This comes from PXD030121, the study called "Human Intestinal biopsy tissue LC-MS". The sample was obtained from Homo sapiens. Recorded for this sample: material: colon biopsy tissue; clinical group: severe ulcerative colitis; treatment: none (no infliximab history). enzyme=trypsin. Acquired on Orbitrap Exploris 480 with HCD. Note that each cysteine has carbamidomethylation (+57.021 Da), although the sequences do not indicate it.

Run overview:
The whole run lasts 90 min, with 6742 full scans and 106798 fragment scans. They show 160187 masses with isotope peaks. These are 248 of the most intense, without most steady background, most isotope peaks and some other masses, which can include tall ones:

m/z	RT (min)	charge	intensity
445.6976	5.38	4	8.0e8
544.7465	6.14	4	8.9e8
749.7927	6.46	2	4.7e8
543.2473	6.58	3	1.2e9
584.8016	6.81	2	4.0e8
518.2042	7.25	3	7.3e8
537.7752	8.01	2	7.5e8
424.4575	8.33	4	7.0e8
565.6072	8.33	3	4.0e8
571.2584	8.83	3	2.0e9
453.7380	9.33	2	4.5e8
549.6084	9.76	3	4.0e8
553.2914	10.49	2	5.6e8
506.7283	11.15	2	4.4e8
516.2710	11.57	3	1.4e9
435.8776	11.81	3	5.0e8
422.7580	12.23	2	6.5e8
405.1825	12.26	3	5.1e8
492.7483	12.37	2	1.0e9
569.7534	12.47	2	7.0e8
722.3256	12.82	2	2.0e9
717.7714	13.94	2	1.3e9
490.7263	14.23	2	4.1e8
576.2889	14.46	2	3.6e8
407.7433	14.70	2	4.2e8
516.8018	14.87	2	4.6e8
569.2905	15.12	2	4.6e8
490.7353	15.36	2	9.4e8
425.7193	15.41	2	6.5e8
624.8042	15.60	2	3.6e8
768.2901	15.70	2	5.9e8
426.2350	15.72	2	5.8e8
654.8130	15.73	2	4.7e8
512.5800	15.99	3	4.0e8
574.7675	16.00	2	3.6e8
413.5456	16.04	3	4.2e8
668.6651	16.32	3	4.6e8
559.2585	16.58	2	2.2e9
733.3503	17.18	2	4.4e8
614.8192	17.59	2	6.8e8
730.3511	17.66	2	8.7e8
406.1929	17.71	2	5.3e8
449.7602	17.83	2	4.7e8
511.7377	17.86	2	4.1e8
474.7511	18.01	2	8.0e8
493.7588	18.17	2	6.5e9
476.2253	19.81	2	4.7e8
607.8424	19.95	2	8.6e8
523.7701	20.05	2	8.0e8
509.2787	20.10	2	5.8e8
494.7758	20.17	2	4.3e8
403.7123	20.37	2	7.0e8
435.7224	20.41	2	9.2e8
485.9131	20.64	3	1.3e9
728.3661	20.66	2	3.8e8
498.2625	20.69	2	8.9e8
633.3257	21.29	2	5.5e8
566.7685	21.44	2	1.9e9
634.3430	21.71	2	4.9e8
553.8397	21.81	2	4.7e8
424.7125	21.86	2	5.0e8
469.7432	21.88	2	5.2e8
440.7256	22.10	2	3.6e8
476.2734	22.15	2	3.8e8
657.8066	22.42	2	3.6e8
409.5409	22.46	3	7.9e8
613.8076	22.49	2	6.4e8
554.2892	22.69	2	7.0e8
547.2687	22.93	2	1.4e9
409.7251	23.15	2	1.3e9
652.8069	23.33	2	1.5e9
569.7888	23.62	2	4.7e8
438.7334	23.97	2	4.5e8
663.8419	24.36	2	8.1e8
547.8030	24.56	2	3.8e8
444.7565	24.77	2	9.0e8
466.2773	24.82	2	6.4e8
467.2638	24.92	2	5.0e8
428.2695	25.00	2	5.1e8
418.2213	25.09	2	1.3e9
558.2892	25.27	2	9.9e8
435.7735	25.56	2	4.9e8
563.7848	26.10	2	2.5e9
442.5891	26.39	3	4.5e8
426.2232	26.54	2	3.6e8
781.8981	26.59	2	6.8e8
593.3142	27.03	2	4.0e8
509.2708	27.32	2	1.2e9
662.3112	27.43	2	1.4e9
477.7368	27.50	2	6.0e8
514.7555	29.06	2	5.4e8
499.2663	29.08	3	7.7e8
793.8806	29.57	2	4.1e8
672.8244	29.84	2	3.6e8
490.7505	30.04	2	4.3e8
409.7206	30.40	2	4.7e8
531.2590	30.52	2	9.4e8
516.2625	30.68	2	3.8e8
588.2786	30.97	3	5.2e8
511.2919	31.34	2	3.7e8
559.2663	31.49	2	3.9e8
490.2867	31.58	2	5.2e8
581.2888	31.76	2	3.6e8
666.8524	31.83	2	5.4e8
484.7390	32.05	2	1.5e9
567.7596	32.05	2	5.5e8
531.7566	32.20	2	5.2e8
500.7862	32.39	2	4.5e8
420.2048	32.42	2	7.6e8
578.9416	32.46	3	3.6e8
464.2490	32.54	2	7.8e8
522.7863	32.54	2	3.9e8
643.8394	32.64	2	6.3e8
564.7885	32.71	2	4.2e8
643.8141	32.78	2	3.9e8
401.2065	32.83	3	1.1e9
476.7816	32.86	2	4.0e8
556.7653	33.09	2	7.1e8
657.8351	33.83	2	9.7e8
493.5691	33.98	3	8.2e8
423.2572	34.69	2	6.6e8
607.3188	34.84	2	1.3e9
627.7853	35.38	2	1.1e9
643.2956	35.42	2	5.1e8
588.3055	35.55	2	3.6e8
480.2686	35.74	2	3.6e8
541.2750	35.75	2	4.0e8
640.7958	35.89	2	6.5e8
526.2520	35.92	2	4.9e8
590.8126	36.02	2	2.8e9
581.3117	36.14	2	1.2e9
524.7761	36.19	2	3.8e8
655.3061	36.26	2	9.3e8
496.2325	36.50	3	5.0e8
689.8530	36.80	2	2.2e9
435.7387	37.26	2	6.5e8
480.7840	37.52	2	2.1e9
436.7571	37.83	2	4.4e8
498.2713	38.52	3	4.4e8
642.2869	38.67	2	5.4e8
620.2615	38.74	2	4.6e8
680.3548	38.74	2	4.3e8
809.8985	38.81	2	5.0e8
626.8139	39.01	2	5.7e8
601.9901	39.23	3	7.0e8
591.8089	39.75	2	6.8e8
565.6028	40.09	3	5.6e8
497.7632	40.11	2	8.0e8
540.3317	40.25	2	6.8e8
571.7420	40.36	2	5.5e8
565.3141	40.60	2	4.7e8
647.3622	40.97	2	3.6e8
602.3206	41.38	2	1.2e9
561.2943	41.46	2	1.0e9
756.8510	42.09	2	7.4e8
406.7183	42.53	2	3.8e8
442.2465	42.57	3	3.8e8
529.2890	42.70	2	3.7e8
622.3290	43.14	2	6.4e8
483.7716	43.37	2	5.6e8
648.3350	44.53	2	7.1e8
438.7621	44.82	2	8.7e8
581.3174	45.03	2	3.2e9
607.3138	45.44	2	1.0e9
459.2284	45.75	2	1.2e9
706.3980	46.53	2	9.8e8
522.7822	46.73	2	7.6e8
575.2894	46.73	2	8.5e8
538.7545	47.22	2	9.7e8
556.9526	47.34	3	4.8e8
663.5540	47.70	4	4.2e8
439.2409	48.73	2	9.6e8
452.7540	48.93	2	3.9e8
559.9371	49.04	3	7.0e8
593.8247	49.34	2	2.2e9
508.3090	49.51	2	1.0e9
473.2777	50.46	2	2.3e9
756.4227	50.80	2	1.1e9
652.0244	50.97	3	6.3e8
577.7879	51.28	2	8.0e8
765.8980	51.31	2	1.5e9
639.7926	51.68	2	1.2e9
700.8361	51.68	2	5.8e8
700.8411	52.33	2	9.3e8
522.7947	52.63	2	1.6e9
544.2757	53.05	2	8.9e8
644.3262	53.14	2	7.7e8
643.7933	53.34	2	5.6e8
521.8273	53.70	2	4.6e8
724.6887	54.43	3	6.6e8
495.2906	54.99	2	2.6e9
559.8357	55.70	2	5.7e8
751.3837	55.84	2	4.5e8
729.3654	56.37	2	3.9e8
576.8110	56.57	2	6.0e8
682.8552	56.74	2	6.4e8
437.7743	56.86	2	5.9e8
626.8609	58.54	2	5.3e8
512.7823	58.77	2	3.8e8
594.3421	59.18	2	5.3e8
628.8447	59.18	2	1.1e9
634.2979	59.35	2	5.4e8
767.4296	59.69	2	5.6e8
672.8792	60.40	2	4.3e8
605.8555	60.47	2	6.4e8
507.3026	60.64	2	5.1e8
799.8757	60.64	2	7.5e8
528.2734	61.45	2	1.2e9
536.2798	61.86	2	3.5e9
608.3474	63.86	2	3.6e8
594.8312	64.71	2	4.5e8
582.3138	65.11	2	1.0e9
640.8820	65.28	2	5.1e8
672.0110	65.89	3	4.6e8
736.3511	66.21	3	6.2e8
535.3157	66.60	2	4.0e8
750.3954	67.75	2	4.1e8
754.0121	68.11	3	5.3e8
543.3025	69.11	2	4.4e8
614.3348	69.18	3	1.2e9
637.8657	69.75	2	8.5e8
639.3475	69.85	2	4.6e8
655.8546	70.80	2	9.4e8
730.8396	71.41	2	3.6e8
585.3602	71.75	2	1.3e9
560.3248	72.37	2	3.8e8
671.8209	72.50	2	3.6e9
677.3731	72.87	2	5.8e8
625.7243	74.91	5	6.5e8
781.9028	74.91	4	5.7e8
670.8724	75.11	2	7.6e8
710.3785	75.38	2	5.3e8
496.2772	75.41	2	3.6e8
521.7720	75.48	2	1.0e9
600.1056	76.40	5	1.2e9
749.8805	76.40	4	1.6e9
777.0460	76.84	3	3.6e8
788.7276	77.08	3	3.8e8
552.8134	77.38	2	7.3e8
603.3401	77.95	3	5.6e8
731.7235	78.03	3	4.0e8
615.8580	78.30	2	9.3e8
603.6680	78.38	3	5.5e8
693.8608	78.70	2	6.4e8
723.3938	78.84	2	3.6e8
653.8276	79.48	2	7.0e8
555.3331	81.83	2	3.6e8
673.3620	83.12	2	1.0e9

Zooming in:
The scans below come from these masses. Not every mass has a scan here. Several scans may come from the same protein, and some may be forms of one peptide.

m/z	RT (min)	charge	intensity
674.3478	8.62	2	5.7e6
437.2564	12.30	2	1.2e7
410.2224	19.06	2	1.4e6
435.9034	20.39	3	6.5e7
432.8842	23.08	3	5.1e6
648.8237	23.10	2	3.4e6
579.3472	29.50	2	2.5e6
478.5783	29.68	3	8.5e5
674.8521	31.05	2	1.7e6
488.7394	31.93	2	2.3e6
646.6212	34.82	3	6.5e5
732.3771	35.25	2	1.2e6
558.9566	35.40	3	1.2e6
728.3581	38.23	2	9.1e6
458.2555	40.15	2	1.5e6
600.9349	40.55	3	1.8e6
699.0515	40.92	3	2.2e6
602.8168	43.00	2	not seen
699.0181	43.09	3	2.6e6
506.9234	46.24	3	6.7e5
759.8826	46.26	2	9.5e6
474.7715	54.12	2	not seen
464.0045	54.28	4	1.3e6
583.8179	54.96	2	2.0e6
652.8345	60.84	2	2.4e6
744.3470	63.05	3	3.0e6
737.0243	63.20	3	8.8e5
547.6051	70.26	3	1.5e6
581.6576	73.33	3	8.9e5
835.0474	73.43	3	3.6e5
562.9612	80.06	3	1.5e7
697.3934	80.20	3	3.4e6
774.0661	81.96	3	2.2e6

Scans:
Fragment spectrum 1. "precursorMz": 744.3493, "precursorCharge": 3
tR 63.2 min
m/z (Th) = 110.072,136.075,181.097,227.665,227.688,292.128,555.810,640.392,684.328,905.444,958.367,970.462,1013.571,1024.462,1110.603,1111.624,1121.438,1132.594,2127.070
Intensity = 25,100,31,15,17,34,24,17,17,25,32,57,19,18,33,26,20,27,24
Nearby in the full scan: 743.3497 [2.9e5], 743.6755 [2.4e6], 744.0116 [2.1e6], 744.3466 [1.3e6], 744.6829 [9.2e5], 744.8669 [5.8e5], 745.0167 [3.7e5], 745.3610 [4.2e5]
Peptide candidates:
* YQMGDQNVYPGPIDNSGLLK with a sodium ion in place of a proton (+21.982 Da) (unlocalised) | 40%
Source protein: Ubiquitin carboxyl-terminal hydrolase 15 (USP15, Q9Y4E8), if the peptide is right
Fragment annotation:
mz,ion
136.075,imm. Y
292.128,b2
555.810,y11^2
958.367,b8
970.462,y18^2
1110.603,y11
1121.438,b9

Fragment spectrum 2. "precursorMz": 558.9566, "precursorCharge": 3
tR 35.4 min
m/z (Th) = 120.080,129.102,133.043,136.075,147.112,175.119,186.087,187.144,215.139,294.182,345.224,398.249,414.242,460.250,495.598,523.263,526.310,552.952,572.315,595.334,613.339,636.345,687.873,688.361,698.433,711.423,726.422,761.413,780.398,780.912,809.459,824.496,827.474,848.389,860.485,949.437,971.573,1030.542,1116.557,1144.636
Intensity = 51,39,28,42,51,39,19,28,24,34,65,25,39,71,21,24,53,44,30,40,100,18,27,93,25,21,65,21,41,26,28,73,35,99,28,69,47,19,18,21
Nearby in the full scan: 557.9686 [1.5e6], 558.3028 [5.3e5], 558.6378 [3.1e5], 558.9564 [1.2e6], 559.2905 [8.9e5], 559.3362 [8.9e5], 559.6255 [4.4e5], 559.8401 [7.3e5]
Peptide candidates:
* RQIQSLTCEVDGLR | 99%
Source protein: Peripherin (PRPH, P41219)
Fragment annotation:
mz,ion
133.043,imm. C(cam)
175.119,y1
187.144,internal LT-CO
215.139,internal LT
345.224,y3
398.249,b3
414.242,b7^2
460.250,y4
526.310,b4
552.952,parent-H2O^3
595.334,b5-H2O
613.339,b5
688.361,y6
698.433,a6
726.422,b6
809.459,b7-H2O
827.474,b7
848.389,y7
949.437,y8
1116.557,b9

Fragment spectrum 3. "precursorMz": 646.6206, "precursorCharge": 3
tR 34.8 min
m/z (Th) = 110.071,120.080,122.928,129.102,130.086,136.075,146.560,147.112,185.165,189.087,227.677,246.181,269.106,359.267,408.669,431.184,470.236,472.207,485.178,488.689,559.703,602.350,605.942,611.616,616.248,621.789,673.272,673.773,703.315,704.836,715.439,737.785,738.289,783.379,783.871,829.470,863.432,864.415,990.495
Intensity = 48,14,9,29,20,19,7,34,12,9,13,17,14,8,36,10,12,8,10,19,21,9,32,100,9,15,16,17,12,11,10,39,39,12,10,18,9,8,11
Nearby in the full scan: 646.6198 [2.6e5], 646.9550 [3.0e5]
Peptide candidates: no reliable match

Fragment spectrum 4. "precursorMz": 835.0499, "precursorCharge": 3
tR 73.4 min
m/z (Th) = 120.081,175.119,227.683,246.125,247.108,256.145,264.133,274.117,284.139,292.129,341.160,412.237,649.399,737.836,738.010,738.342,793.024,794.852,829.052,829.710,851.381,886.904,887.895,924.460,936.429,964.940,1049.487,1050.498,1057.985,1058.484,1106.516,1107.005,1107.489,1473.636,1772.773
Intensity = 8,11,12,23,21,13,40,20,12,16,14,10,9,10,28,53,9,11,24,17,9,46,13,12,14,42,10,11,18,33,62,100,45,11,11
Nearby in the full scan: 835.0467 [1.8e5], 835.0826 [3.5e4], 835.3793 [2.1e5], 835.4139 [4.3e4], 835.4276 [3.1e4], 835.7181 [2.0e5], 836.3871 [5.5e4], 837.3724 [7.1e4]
Peptide candidates:
* QYPWGVAEVEN[-17.0265]GEHCDFTILR | 65%
Source protein: Septin-7 (SEPTIN7, Q16181), if the peptide is right
Fragment annotation:
mz,ion
120.081,imm. F
175.119,y1
256.145,internal PW-CO
264.133,a2
274.117,b2-H2O
284.139,internal PW
292.129,b2
341.160,internal PWG
649.399,y5
738.010,y19^3
738.342,y19^3 iso1
829.052,parent-H2O^3
851.381,y14^2
886.904,y15^2
924.460,y7
936.429,y16^2
964.940,y17^2
1049.487,y18-NH3^2
1057.985,y18^2
1058.484,y18^2 iso1
1106.516,y19^2
1473.636,y12
1772.773,y15

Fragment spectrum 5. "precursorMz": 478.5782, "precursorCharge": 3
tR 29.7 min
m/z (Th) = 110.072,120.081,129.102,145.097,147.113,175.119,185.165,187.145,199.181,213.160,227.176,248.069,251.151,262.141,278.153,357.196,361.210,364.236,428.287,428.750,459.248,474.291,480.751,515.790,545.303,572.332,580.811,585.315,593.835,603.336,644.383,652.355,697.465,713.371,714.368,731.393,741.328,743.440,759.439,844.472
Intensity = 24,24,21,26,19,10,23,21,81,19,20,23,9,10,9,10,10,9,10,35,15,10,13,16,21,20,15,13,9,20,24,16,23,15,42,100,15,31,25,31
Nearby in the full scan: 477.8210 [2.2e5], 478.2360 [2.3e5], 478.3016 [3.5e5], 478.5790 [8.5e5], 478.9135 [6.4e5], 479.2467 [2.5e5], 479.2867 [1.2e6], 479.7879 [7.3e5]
Peptide candidates: unknown

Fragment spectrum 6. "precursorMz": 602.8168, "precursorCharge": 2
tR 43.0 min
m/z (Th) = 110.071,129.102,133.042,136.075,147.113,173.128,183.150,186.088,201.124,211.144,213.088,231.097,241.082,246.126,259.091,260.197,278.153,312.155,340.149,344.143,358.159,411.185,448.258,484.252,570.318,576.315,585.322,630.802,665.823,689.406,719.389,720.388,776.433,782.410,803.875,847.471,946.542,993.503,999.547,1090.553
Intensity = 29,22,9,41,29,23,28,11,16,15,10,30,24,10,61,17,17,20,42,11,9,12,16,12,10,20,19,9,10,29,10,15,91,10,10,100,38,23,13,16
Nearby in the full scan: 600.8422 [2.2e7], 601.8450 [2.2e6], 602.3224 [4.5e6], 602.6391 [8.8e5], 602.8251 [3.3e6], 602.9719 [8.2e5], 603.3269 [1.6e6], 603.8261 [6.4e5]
Peptide candidates:
* EEVASLQAVMK | 99%
Source protein: Rab GTPase-binding effector protein 1 (RABEP1, Q15276)
Fragment annotation:
mz,ion
129.102,y1-H2O
147.113,y1
173.128,internal SL-CO
201.124,internal SL
231.097,a2
241.082,b2-H2O
259.091,b2
278.153,y2
340.149,b3-H2O
358.159,b3
411.185,b4-H2O
448.258,y4
576.315,y5
689.406,y6
776.433,y7
847.471,y8
946.542,y9

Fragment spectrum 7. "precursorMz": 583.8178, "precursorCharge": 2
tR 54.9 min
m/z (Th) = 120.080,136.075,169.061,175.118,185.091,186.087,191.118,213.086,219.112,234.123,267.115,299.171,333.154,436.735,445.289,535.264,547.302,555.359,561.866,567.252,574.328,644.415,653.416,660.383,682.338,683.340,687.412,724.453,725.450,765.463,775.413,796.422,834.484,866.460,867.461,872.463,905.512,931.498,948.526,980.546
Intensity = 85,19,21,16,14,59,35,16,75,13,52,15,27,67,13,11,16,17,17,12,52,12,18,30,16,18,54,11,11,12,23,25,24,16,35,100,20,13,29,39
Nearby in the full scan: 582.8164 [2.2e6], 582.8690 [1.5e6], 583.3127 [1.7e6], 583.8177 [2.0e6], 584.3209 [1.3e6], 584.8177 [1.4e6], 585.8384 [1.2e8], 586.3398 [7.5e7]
Peptide candidates:
* FANFIEK[+43.0058]VR | 90%
Source protein: Peripherin (PRPH, P41219)
Fragment annotation:
mz,ion
120.080,imm. F
175.118,y1
191.118,a2
219.112,b2
333.154,b3
445.289,y3
574.328,y4
687.412,y5
834.484,y6
931.498,y7-NH3
948.526,y7

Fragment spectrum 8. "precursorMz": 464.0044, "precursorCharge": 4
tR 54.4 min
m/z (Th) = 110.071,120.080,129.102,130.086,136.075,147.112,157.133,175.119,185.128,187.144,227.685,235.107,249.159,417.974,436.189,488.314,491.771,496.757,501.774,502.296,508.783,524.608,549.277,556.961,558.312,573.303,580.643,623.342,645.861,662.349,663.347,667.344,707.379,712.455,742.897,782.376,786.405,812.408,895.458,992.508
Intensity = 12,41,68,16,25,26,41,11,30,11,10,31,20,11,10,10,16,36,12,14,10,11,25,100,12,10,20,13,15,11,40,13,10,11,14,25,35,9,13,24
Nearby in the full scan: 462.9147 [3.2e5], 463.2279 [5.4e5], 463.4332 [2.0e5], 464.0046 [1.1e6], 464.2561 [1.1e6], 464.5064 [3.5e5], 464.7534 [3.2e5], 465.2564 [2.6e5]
Peptide candidates:
* IAPSGHGLKPLDIEFMK | 99%
Source protein: Septin-7 (SEPTIN7, Q16181)
Fragment annotation:
mz,ion
110.071,imm. H
120.080,imm. F
129.102,y1-H2O
130.086,y1-NH3
147.112,y1
157.133,a2
185.128,b2
417.974,y15^4
436.189,internal PSGHG
496.757,y8^2
524.608,y14^3
549.277,internal PSGHGL
556.961,y15^3
580.643,y16^3
645.861,y11^2
667.344,y5
742.897,y13^2
782.376,y6
786.405,y14^2
895.458,y7
992.508,y8

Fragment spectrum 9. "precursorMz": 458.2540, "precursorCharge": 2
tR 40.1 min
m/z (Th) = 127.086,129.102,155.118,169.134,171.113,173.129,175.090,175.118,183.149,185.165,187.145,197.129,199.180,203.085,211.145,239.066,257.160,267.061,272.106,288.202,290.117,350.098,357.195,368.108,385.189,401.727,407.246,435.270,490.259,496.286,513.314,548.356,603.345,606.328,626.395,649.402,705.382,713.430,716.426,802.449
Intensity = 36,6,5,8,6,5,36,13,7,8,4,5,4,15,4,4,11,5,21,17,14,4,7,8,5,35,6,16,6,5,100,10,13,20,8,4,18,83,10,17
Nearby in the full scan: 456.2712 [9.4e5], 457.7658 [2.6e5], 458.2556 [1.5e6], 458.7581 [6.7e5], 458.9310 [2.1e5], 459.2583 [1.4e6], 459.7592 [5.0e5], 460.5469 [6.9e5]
Peptide candidates:
* AMSIPQIR | 99%
Source protein: Dihydropyrimidine dehydrogenase [NADP(+)] (DPYD, Q12882)
Fragment annotation:
mz,ion
175.090,a2
175.118,y1
183.149,internal IP-CO
203.085,b2
211.145,internal IP
257.160,y4^2
272.106,b3-H2O
288.202,y2
290.117,b3
385.189,b4-H2O
496.286,y4-NH3
513.314,y4
626.395,y5
713.430,y6

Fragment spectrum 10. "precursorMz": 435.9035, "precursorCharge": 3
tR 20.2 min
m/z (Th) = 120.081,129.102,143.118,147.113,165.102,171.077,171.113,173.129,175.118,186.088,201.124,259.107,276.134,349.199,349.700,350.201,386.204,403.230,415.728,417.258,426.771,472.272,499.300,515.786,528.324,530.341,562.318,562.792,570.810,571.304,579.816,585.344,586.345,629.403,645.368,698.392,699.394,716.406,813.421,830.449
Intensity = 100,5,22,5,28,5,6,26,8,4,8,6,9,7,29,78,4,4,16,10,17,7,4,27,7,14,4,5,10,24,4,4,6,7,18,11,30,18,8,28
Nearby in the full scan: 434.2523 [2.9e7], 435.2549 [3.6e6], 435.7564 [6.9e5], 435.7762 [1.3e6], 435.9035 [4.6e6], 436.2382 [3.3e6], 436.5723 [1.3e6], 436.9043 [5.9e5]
Peptide candidates:
* FQSLNADINKR | 99%
Source protein: Leukocyte elastase inhibitor (SERPINB1, P30740)
Fragment annotation:
mz,ion
120.081,imm. F
173.129,internal SL-CO
175.118,y1
186.088,internal NA
201.124,internal SL
259.107,b2-NH3
276.134,b2
349.700,y6-H2O^2
386.204,internal SLNA
415.728,y7^2
417.258,y3
472.272,y8^2
515.786,y9^2
530.341,y4
570.810,y10-H2O^2
571.304,y10-NH3^2
579.816,y10^2
645.368,y5
698.392,y6-H2O
716.406,y6
813.421,y7-NH3
830.449,y7

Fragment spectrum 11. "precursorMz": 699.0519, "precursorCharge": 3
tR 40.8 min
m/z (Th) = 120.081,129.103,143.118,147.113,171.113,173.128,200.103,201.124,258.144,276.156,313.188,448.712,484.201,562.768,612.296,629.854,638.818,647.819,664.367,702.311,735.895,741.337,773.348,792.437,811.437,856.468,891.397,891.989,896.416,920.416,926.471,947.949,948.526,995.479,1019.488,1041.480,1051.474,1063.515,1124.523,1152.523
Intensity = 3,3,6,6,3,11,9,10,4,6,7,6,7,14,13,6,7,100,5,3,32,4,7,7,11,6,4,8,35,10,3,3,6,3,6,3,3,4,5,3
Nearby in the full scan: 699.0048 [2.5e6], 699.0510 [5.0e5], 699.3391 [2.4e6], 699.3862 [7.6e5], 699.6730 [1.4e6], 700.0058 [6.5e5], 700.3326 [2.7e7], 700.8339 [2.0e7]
Peptide candidates:
* AQLAQLPDSAPGPPPRPQVR | 90%
Source protein: Carabin (TBC1D10C, Q8IV04)
Fragment annotation:
mz,ion
200.103,b2
313.188,b3
629.854,y12^2
735.895,y14^2
792.437,y15^2
856.468,y16^2
891.989,y17^2
948.526,y18^2

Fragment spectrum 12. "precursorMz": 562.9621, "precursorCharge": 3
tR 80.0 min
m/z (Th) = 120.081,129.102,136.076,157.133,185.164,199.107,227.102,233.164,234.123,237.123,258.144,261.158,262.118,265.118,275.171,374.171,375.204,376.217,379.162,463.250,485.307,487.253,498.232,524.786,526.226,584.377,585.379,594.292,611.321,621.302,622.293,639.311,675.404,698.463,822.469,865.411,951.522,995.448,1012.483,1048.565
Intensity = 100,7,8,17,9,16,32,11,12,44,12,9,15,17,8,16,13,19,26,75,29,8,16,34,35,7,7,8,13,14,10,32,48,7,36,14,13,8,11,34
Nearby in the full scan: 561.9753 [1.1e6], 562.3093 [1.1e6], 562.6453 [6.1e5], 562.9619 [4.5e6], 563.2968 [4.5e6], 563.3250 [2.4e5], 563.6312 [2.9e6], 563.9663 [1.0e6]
Peptide candidates:
* TYNFLPEFLVSTQK | 99%
Source protein: Leukocyte elastase inhibitor (SERPINB1, P30740)
Fragment annotation:
mz,ion
120.081,imm. F
129.102,y1-H2O
136.076,imm. Y
199.107,internal PE-CO
227.102,internal PE
233.164,internal FL-CO
234.123,internal NF-CO
237.123,a2
258.144,y2-NH3
261.158,internal FL
262.118,internal NF
265.118,b2
275.171,y2
374.171,internal PEF
375.204,internal NFL
376.217,y3
379.162,b3
463.250,y4
487.253,internal FLPE
498.232,a4
524.786,y9^2
526.226,b4
611.321,a5
621.302,b5-H2O
622.293,b5-NH3
639.311,b5
675.404,y6
822.469,y7
865.411,b7
951.522,y8
995.448,b8-NH3
1012.483,b8
1048.565,y9

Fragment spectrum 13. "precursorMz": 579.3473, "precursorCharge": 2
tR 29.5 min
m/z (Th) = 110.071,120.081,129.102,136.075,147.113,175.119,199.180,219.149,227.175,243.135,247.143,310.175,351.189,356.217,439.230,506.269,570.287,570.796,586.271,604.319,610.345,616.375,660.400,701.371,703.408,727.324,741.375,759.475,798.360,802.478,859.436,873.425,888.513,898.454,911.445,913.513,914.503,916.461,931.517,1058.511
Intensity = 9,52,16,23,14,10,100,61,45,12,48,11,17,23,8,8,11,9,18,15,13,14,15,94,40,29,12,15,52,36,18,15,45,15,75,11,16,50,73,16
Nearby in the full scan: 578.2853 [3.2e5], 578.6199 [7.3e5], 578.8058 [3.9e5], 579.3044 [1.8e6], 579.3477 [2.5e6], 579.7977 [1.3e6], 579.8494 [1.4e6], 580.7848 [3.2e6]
Peptide candidates:
* IIEVSGQK[+43.0058]IK | 90%
Source protein: Ras-related protein Rab-14 (RAB14, P61106)
Fragment annotation:
mz,ion
129.102,y1-H2O
147.113,y1
199.180,a2
227.175,b2
356.217,b3
616.375,y5
703.408,y6
802.478,y7
913.513,y8-H2O
931.517,y8

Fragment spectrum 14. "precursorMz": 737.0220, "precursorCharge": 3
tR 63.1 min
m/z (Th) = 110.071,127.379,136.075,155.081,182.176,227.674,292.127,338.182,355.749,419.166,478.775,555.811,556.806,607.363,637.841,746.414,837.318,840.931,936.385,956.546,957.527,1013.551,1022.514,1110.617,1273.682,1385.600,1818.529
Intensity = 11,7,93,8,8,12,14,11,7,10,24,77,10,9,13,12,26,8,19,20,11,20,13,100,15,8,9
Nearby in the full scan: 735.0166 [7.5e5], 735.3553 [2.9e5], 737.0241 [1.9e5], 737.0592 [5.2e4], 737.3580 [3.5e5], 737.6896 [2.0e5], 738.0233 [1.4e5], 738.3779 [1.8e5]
Peptide candidates:
* YQMGDQNVYPGPIDNSGLLK | 90%
Source protein: Ubiquitin carboxyl-terminal hydrolase 15 (USP15, Q9Y4E8)
Fragment annotation:
mz,ion
136.075,imm. Y
155.081,internal PG
292.127,b2
478.775,y9^2
555.811,y11^2
746.414,y7
837.318,b7
936.385,b8
956.546,y9
1013.551,y10
1110.617,y11
1273.682,y12

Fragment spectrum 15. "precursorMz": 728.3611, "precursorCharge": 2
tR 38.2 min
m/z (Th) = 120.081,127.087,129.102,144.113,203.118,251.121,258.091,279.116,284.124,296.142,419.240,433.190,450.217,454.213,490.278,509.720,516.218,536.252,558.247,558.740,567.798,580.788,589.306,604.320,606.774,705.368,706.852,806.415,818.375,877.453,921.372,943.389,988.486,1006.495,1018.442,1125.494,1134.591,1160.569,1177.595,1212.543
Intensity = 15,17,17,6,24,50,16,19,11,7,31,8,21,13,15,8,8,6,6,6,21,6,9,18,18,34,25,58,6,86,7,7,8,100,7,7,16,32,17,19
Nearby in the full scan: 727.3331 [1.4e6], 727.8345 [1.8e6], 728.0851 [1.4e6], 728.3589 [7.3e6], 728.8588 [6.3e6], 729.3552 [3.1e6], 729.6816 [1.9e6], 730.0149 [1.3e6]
Peptide candidates:
* FMK[+43.0058]EATTNAPFR | 90%
Source protein: Leukocyte elastase inhibitor (SERPINB1, P30740)
Fragment annotation:
mz,ion
120.081,imm. F
251.121,a2
279.116,b2
419.240,y3
433.190,b3-NH3
450.217,b3
490.278,y4
580.788,y10-NH3^2
589.306,y10^2
604.320,y5
705.368,y6
806.415,y7
877.453,y8
988.486,y9-H2O
1006.495,y9
1160.569,y10-NH3
1177.595,y10

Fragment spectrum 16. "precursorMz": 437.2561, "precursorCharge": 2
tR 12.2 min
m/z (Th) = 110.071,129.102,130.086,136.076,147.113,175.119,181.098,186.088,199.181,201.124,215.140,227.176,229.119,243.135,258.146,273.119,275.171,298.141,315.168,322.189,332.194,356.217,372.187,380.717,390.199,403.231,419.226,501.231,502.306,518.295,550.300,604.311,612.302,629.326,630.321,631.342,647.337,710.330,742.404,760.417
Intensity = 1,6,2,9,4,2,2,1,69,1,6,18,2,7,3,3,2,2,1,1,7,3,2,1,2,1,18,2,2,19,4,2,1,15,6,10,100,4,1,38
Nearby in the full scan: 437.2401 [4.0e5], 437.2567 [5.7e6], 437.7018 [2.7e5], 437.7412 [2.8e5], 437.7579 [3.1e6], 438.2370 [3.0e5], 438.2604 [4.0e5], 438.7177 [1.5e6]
Compared with scan 13, the neutral mass is about 284.18 Da lighter. Recurring here: scan 13's b2, b3 and y1. Shifted by that mass: scan 13's y5 to 332.194 (y3 here), y6 to 419.226 (y4 here), y7 to 518.295 (y5 here), y8 to 647.337 (y6 here).
Peptide candidates:
* IIEVSGQK | 99%
Source protein: Ras-related protein Rab-14 (RAB14, P61106)
Fragment annotation:
mz,ion
129.102,y1-H2O
130.086,y1-NH3
147.113,y1
186.088,internal GQ
199.181,a2
201.124,internal EV-CO
215.140,internal IE-CO
227.176,b2
229.119,internal EV
243.135,internal IE
258.146,y2-NH3
273.119,internal SGQ
275.171,y2
315.168,y3-NH3
332.194,y3
356.217,b3
372.187,internal VSGQ
380.717,y7^2
419.226,y4
518.295,y5
629.326,y6-H2O
647.337,y6
742.404,y7-H2O
760.417,y7

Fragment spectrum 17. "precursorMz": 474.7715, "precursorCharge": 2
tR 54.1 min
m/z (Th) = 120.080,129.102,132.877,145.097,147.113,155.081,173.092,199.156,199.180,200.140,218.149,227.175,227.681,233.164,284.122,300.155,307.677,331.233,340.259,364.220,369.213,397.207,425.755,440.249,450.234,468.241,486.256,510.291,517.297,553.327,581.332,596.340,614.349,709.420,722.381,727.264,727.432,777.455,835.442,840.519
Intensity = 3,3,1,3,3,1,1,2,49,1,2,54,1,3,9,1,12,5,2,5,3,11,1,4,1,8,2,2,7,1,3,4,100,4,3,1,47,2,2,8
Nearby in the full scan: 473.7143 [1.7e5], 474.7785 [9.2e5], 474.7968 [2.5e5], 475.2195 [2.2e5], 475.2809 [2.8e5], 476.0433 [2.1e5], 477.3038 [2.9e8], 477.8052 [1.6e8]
Peptide candidates:
* LLFDEIAK | 98%
Source protein: NADPH oxidase 4 (NOX4, Q9NPH5)
Fragment annotation:
mz,ion
120.080,imm. F
129.102,y1-H2O
147.113,y1
199.180,a2
200.140,y2-H2O
218.149,y2
227.175,b2
331.233,y3

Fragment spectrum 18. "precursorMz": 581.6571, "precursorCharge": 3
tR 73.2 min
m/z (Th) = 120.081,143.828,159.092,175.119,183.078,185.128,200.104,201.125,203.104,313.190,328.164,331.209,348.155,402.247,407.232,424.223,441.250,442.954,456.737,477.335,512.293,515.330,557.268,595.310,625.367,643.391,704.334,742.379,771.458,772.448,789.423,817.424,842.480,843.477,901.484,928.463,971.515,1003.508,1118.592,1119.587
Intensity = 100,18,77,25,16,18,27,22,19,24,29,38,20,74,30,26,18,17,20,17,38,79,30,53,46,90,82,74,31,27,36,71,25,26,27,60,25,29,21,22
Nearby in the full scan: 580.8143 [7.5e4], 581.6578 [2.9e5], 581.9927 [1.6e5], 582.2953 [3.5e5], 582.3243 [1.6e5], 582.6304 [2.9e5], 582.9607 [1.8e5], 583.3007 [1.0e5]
Peptide candidates:
* LAGAQAIFEAQQLAGVR | 99%
Source protein: Carabin (TBC1D10C, Q8IV04)
Fragment annotation:
mz,ion
120.081,imm. F
175.119,y1
185.128,b2
200.104,internal AQ
313.190,b4
328.164,internal AQQ
331.209,y3
348.155,internal FEA
402.247,y4
424.223,b5-NH3
441.250,b5
515.330,y5
625.367,b7
643.391,y6
771.458,y7
772.448,b8
842.480,y8
843.477,y8 iso1
901.484,b9
971.515,y9
1118.592,y10
1119.587,y10 iso1
Probable co-eluting peptide: RPDTSFLWFTSPYK, 3+, precursor 582.29. Ions: y3 407.232, b5 557.268, y5 595.310, b6 704.334, y6 742.379, b7 817.424, y7 928.463, b8 1003.508

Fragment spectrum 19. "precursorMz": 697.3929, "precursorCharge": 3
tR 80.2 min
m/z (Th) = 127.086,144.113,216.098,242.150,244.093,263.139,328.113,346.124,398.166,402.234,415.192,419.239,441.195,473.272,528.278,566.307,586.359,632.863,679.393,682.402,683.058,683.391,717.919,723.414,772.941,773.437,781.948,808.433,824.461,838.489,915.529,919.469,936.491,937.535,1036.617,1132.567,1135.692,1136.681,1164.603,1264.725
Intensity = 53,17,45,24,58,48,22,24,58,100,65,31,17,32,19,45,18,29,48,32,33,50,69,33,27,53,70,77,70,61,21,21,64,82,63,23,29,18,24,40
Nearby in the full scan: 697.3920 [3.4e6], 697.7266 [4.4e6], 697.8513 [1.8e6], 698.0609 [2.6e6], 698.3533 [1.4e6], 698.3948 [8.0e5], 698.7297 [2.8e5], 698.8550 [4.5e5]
Peptide candidates:
* NEK[+43.0058]LQAVEVVITHLAPGTK | 90%
Source protein: Calcium-regulated heat-stable protein 1 (CARHSP1, Q9Y2V2)
Fragment annotation:
mz,ion
216.098,a2
242.150,internal LQ
244.093,b2
398.166,b3-NH3
402.234,y4
415.192,b3
419.239,internal HLAP
473.272,y5
528.278,b4
586.359,y6
632.863,y12^2
682.402,y13^2
717.919,y14^2
723.414,y7
772.941,y15-H2O^2
773.437,y15-NH3^2
781.948,y15^2
808.433,b7-H2O
824.461,y8
838.489,y16^2
915.529,y17-NH3^2
1036.617,y10
1135.692,y11
1264.725,y12

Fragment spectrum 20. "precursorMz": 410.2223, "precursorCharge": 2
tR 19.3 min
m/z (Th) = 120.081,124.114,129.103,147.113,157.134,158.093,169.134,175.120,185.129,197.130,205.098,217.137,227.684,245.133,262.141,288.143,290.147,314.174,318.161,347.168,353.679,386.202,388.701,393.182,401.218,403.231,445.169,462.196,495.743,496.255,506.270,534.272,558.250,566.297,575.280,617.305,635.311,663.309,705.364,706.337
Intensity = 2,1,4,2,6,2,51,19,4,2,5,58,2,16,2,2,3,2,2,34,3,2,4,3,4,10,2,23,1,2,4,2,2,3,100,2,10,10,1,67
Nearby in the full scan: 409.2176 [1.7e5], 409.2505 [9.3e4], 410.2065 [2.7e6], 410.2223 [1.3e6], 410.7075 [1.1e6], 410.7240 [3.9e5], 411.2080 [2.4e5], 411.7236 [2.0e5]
Peptide candidates:
* IAELMDK | 90%
Source protein: Dihydropyrimidine dehydrogenase [NADP(+)] (DPYD, Q12882)
Fragment annotation:
mz,ion
129.103,y1-H2O
147.113,y1
157.134,a2
185.129,b2
262.141,y2
314.174,b3
318.161,y5^2
353.679,y6^2
393.182,y3
401.218,parent-H2O^2
506.270,y4
617.305,y5-H2O
635.311,y5
706.337,y6

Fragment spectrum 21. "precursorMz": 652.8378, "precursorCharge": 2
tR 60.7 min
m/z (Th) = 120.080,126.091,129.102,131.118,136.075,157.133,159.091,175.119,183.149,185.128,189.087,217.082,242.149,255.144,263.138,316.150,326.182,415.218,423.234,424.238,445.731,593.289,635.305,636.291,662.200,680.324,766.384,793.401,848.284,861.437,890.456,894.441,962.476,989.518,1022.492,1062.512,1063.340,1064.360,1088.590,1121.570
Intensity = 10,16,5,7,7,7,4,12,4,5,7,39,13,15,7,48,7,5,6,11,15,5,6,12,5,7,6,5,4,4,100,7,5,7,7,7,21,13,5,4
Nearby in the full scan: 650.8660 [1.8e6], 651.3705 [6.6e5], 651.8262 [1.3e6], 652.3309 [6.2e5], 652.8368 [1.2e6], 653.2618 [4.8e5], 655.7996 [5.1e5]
Peptide candidates:
* SEVVPLSGMMVR | 99%
Source protein: Sickle tail protein homolog (KIAA1217, Q5T5P2)
Fragment annotation:
mz,ion
175.119,y1
189.087,a2
217.082,b2
316.150,b3
415.218,b4
445.731,y8^2
593.289,y5
680.324,y6
793.401,y7
890.456,y8
989.518,y9
1088.590,y10

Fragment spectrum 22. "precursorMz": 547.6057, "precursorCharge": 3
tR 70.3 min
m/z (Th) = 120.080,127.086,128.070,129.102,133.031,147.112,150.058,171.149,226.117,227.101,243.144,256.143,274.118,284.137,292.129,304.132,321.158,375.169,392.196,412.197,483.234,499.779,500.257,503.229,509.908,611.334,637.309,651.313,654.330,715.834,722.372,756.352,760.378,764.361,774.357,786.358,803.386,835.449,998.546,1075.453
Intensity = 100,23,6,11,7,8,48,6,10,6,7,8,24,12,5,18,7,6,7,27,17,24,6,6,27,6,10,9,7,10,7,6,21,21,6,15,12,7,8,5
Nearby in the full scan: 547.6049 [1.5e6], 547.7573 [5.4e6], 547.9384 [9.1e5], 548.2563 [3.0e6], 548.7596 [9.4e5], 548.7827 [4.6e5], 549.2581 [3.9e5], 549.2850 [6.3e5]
Peptide candidates:
* IPELLASGMVDNMTK, carrying a sodium ion in place of a proton (+21.982 Da) at an undetermined site | 40%
Source protein: Leukocyte elastase inhibitor (SERPINB1, P30740), if the peptide is right
Fragment annotation:
mz,ion
129.102,y1-H2O
147.112,y1
509.908,y14^3
651.313,y12^2
715.834,y13^2
764.361,y14^2
1075.453,y10

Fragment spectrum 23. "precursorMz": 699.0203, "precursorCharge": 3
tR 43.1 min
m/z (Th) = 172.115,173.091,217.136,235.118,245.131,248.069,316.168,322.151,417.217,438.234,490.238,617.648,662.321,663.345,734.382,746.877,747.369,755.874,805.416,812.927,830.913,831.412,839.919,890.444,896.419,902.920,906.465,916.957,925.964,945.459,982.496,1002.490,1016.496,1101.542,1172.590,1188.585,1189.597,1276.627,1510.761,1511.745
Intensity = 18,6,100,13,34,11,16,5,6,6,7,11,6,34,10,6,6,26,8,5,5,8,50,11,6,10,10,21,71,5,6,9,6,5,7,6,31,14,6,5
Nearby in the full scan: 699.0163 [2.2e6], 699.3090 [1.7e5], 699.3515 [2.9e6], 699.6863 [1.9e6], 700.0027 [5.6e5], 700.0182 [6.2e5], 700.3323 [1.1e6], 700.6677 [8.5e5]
Peptide candidates:
* MIATPAPHSPWTAAPQYQK | 99%
Source protein: N-acetylglucosamine-6-sulfatase (GNS, P15586)
Fragment annotation:
mz,ion
173.091,internal AT
217.136,a2
235.118,internal PH
245.131,b2
316.168,b3
322.151,internal PHS
417.217,b4
438.234,y3
490.238,internal PAPHS
663.345,y5
734.382,y6
755.874,y13^2
805.416,y7
830.913,y15-H2O^2
831.412,y15-NH3^2
839.919,y15^2
890.444,y16^2
916.957,y17-H2O^2
925.964,y17^2
982.496,y18^2
1276.627,y11
1511.745,b15-H2O

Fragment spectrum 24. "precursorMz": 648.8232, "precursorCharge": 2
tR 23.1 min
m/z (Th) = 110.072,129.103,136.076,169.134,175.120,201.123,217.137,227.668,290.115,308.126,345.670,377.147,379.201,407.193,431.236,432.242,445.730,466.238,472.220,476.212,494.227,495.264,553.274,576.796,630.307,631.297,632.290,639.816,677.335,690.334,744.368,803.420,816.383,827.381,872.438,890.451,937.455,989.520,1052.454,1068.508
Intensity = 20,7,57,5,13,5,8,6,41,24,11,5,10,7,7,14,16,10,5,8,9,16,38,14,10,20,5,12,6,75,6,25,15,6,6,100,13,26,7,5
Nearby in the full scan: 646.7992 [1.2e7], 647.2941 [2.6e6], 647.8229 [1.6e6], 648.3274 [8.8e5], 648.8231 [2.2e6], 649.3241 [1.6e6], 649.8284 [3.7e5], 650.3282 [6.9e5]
Peptide candidates:
* GSYVSIHSSGFR | 99%
Source protein: Spliceosome RNA helicase DDX39B (DDX39B, Q13838) (or a close relative)
Fragment annotation:
mz,ion
110.072,imm. H
136.076,imm. Y
175.120,y1
201.123,internal SI
290.115,b3-H2O
308.126,b3
345.670,y6^2
379.201,a4
407.193,b4
445.730,y8^2
466.238,y4
476.212,b5-H2O
494.227,b5
495.264,y9^2
553.274,y5
576.796,y10^2
639.816,parent-H2O^2
690.334,y6
744.368,b7
803.420,y7
872.438,y8-H2O
890.451,y8
989.520,y9

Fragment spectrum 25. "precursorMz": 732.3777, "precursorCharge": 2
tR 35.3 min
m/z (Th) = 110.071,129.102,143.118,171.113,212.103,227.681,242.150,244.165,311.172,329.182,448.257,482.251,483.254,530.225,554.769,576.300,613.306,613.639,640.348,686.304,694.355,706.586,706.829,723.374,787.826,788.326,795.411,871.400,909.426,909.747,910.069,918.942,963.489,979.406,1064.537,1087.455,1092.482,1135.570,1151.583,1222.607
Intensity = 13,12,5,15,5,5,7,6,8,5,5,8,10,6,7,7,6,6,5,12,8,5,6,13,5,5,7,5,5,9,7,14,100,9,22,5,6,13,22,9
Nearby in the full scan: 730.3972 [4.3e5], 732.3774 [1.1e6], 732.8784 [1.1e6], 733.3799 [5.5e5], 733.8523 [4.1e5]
Peptide candidates:
* GLASATPATSTSMIR | 99%
Source protein: Dihydropyrimidine dehydrogenase [NADP(+)] (DPYD, Q12882)
Fragment annotation:
mz,ion
143.118,a2
171.113,b2
242.150,b3
311.172,b4-H2O
329.182,b4
482.251,y9^2
483.254,b6-H2O
694.355,y6
723.374,parent-H2O^2
963.489,y9
1064.537,y10
1135.570,y11
1222.607,y12

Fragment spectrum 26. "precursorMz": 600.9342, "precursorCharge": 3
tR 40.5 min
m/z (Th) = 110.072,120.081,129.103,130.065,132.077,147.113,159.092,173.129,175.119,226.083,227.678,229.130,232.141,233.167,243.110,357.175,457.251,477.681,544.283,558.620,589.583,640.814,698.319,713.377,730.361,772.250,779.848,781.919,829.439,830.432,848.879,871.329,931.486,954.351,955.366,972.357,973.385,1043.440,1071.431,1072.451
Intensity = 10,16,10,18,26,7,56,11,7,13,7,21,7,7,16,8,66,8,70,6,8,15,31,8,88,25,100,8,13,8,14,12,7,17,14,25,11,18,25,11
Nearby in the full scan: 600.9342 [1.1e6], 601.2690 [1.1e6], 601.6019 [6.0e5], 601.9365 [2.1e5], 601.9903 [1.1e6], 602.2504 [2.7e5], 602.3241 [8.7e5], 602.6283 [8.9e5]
Peptide candidates:
* NQYDNDVTVWSPQGR + a sodium ion in place of a proton (+21.982 Da) (site open) | 90%
Source protein: Proteasome subunit alpha type-1 (PSMA1, P25786)
Fragment annotation:
mz,ion
159.092,imm. W
175.119,y1
226.083,b2-NH3
229.130,y4^2
232.141,y2
243.110,b2
357.175,y6-NH3^2
457.251,y4
544.283,y5
640.814,y11^2
698.319,y12^2
730.361,y6
772.250,b6
779.848,y13^2
829.439,y7
871.329,b7
954.351,b8-H2O
972.357,b8
1043.440,a9
1071.431,b9

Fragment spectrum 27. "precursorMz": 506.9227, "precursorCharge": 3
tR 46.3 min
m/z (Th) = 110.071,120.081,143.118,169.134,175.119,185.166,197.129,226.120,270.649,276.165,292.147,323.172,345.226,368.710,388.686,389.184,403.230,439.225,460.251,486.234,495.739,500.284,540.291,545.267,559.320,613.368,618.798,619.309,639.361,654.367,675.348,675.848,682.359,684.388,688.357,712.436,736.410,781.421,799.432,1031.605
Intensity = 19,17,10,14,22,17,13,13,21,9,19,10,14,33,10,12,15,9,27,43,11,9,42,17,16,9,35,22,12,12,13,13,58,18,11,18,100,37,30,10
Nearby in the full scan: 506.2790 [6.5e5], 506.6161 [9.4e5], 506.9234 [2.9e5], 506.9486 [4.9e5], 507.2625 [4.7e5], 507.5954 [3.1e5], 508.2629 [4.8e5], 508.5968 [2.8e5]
Against scan 2, this peptide measures about 156.10 Da lighter. Recurring here: that scan's y1, y3, y4 and y6.
Peptide candidates:
* QIQSLTCEVDGLR | 90%
Source protein: Peripherin (PRPH, P41219)
Fragment annotation:
mz,ion
175.119,y1
345.226,y3
439.225,b4-H2O
460.251,y4
559.320,y5
688.357,y6

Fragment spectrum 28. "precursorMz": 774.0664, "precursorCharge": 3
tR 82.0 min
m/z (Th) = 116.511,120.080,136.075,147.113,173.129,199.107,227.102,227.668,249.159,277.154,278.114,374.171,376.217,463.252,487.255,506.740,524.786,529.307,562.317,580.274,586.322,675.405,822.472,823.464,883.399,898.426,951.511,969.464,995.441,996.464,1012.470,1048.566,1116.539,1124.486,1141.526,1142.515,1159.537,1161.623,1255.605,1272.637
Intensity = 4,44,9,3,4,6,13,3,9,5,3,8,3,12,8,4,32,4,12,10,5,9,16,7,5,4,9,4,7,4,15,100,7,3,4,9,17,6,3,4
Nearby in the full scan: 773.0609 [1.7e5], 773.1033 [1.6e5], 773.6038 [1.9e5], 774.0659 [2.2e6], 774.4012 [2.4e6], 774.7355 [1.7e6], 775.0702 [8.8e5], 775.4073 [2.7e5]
Peptide candidates:
* LYGEK[+43.0058]TYNFLPEFLVSTQK | 35%
* [+43.0058]-LYGEKTYNFLPEFLVSTQK | 5%
Source protein: Leukocyte elastase inhibitor (SERPINB1, P30740), if the peptide is right
Fragment annotation under the best match:
mz,ion
120.080,imm. F
136.075,imm. Y
147.113,y1
199.107,internal PE-CO
227.102,internal PE
249.159,a2
277.154,b2
278.114,internal YN
374.171,internal PEF
376.217,y3
463.252,y4
487.255,internal FLPE
506.740,b8^2
524.786,y9^2
562.317,y5
580.274,b9^2
586.322,internal PEFLV
675.405,y6
822.472,y7
898.426,b7
951.511,y8
995.441,b8-NH3
1012.470,b8
1048.566,y9
1141.526,b9-H2O
1142.515,b9-NH3
1159.537,b9
1255.605,b10-NH3
1272.637,b10

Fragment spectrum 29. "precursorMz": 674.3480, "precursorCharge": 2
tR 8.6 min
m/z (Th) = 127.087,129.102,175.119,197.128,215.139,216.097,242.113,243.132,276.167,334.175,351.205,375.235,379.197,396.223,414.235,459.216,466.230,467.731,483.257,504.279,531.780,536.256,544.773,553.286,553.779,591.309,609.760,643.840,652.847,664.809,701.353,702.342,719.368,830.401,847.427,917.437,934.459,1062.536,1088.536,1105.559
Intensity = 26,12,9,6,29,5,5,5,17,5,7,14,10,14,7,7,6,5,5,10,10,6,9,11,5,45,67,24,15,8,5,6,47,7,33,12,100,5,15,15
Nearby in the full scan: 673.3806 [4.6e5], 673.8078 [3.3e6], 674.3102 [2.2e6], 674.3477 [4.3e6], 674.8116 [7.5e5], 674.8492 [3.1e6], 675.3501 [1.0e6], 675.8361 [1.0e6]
Peptide candidates:
* EIK[+43.0058]SQQSEVTR | 90%
Source protein: SH3 domain-binding glutamic acid-rich-like protein 3 (SH3BGRL3, Q9H299)
Fragment annotation:
mz,ion
175.119,y1
215.139,a2
216.097,internal SQ
243.132,b2
276.167,y2
375.235,y3
379.197,b6^2
396.223,b3-H2O
414.235,b3
459.216,y8-NH3^2
467.731,y8^2
483.257,b4-H2O
504.279,y4
544.773,y9-NH3^2
553.286,y9^2
591.309,y5
701.353,y6-H2O
702.342,y6-NH3
719.368,y6
830.401,y7-NH3
847.427,y7
917.437,y8-NH3
934.459,y8
1088.536,y9-NH3
1105.559,y9

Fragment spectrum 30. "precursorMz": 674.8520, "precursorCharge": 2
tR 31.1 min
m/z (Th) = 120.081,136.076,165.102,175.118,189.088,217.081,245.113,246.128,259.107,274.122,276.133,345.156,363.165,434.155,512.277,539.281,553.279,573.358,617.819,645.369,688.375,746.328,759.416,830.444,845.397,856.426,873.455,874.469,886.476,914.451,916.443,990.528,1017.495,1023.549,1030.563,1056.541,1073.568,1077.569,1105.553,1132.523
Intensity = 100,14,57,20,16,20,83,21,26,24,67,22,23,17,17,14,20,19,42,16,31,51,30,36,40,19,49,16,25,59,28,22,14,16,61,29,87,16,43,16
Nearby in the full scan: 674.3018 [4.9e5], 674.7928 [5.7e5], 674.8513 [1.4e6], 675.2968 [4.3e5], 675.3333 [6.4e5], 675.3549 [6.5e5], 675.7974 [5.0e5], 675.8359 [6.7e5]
Relative to scan 10, the neutral mass is about 43.00 Da heavier. Shared peaks include scan 10's b2 and y1. Moved by the same mass: that scan's y5 to 688.375, y6 to 759.416, y7 to 873.455.
Peptide candidates:
* FQSLNADINK[+43.0058]R | 90%
Source protein: Leukocyte elastase inhibitor (SERPINB1, P30740)
Fragment annotation:
mz,ion
120.081,imm. F
175.118,y1
259.107,b2-NH3
276.133,b2
345.156,b3-H2O
363.165,b3
573.358,y4
688.375,y5
759.416,y6
856.426,y7-NH3
873.455,y7
1056.541,y9-NH3
1073.568,y9

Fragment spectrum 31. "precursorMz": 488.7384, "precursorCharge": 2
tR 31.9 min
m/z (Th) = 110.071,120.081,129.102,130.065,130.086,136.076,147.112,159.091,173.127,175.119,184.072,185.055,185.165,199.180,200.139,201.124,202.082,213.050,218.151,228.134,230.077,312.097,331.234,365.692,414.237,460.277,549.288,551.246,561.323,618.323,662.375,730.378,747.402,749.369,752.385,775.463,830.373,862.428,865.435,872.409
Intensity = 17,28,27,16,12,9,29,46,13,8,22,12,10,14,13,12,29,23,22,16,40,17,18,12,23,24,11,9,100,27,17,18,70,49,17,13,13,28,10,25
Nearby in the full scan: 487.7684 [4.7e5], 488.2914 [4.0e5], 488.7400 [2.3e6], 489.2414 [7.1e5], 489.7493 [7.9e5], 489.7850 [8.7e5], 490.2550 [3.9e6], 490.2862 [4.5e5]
Peptide candidates:
* NDWTELAK | 99%
Source protein: Dihydropyrimidine dehydrogenase [NADP(+)] (DPYD, Q12882)
Fragment annotation:
mz,ion
129.102,y1-H2O
130.086,y1-NH3
147.112,y1
159.091,imm. W
200.139,y2-H2O
201.124,y2-NH3
202.082,a2
213.050,b2-NH3
218.151,y2
230.077,b2
331.234,y3
365.692,y6-NH3^2
460.277,y4
561.323,y5
730.378,y6-NH3
747.402,y6
830.373,b7
862.428,y7

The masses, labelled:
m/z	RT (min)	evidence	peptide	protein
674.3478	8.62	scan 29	EIK[+43.0058]SQQSEVTR	SH3BGRL3
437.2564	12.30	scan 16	IIEVSGQK	RAB14
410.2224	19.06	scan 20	IAELMDK	DPYD
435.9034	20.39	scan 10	FQSLNADINKR	SERPINB1
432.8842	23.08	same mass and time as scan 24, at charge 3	GSYVSIHSSGFR	DDX39B (or a close relative)
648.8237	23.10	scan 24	GSYVSIHSSGFR	DDX39B (or a close relative)
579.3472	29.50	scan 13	IIEVSGQK[+43.0058]IK	RAB14
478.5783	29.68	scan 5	unknown	-
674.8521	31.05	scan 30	FQSLNADINK[+43.0058]R	SERPINB1
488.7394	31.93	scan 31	NDWTELAK	DPYD
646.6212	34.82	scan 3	unknown	-
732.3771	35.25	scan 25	GLASATPATSTSMIR	DPYD
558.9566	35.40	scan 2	RQIQSLTCEVDGLR	PRPH
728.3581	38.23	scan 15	FMK[+43.0058]EATTNAPFR	SERPINB1
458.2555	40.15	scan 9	AMSIPQIR	DPYD
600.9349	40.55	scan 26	NQYDNDVTVWSPQGR + a sodium ion in place of a proton (+21.982 Da) (site open)	PSMA1
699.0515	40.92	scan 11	AQLAQLPDSAPGPPPRPQVR	TBC1D10C
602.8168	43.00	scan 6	EEVASLQAVMK	RABEP1
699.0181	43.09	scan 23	MIATPAPHSPWTAAPQYQK	GNS
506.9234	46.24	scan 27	QIQSLTCEVDGLR	PRPH
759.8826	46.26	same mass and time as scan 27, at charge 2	QIQSLTCEVDGLR	PRPH
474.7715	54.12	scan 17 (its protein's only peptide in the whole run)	LLFDEIAK	NOX4 (rests on one peptide)
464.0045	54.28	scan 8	IAPSGHGLKPLDIEFMK	SEPTIN7
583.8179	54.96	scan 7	FANFIEK[+43.0058]VR	PRPH
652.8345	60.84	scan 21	SEVVPLSGMMVR	KIAA1217
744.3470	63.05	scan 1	YQMGDQNVYPGPIDNSGLLK with a sodium ion in place of a proton (+21.982 Da); the site is not settled (only a guess)	USP15, if the peptide is right
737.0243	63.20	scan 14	YQMGDQNVYPGPIDNSGLLK	USP15
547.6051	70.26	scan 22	IPELLASGMVDNMTK, carrying a sodium ion in place of a proton (+21.982 Da) at an undetermined site (only a guess)	SERPINB1, if the peptide is right
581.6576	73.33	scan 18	LAGAQAIFEAQQLAGVR	TBC1D10C
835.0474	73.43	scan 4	QYPWGVAEVEN[-17.0265]GEHCDFTILR (uncertain)	SEPTIN7, if the peptide is right
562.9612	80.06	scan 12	TYNFLPEFLVSTQK	SERPINB1
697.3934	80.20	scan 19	NEK[+43.0058]LQAVEVVITHLAPGTK	CARHSP1
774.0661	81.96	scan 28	LYGEK[+43.0058]TYNFLPEFLVSTQK (only a guess)	SERPINB1, if the peptide is right

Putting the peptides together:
- Scans 2, 7 and 27: 3 peptides of Peripherin (PRPH, P41219). These scans cover residues 108-116 and 317-330 of its 470 residues.
- Scans 9, 20, 25 and 31: 4 peptides of Dihydropyrimidine dehydrogenase [NADP(+)] (DPYD, Q12882). These scans cover residues 165-172, 547-561, 648-655 and 868-874 of its 1025 residues.
- Scans 10, 12, 15 and 30: 3 peptides of Leukocyte elastase inhibitor (SERPINB1, P30740). These scans cover residues 70-80, 97-110 and 175-186 of its 379 residues. Scans 22 and 28 may belong here too.
- Scans 11 and 18: 2 peptides of Carabin (TBC1D10C, Q8IV04). These scans cover residues 348-384 of its 446 residues.
- Scans 13 and 16: 2 peptides of Ras-related protein Rab-14 (RAB14, P61106). These scans cover residues 52-61 of its 215 residues.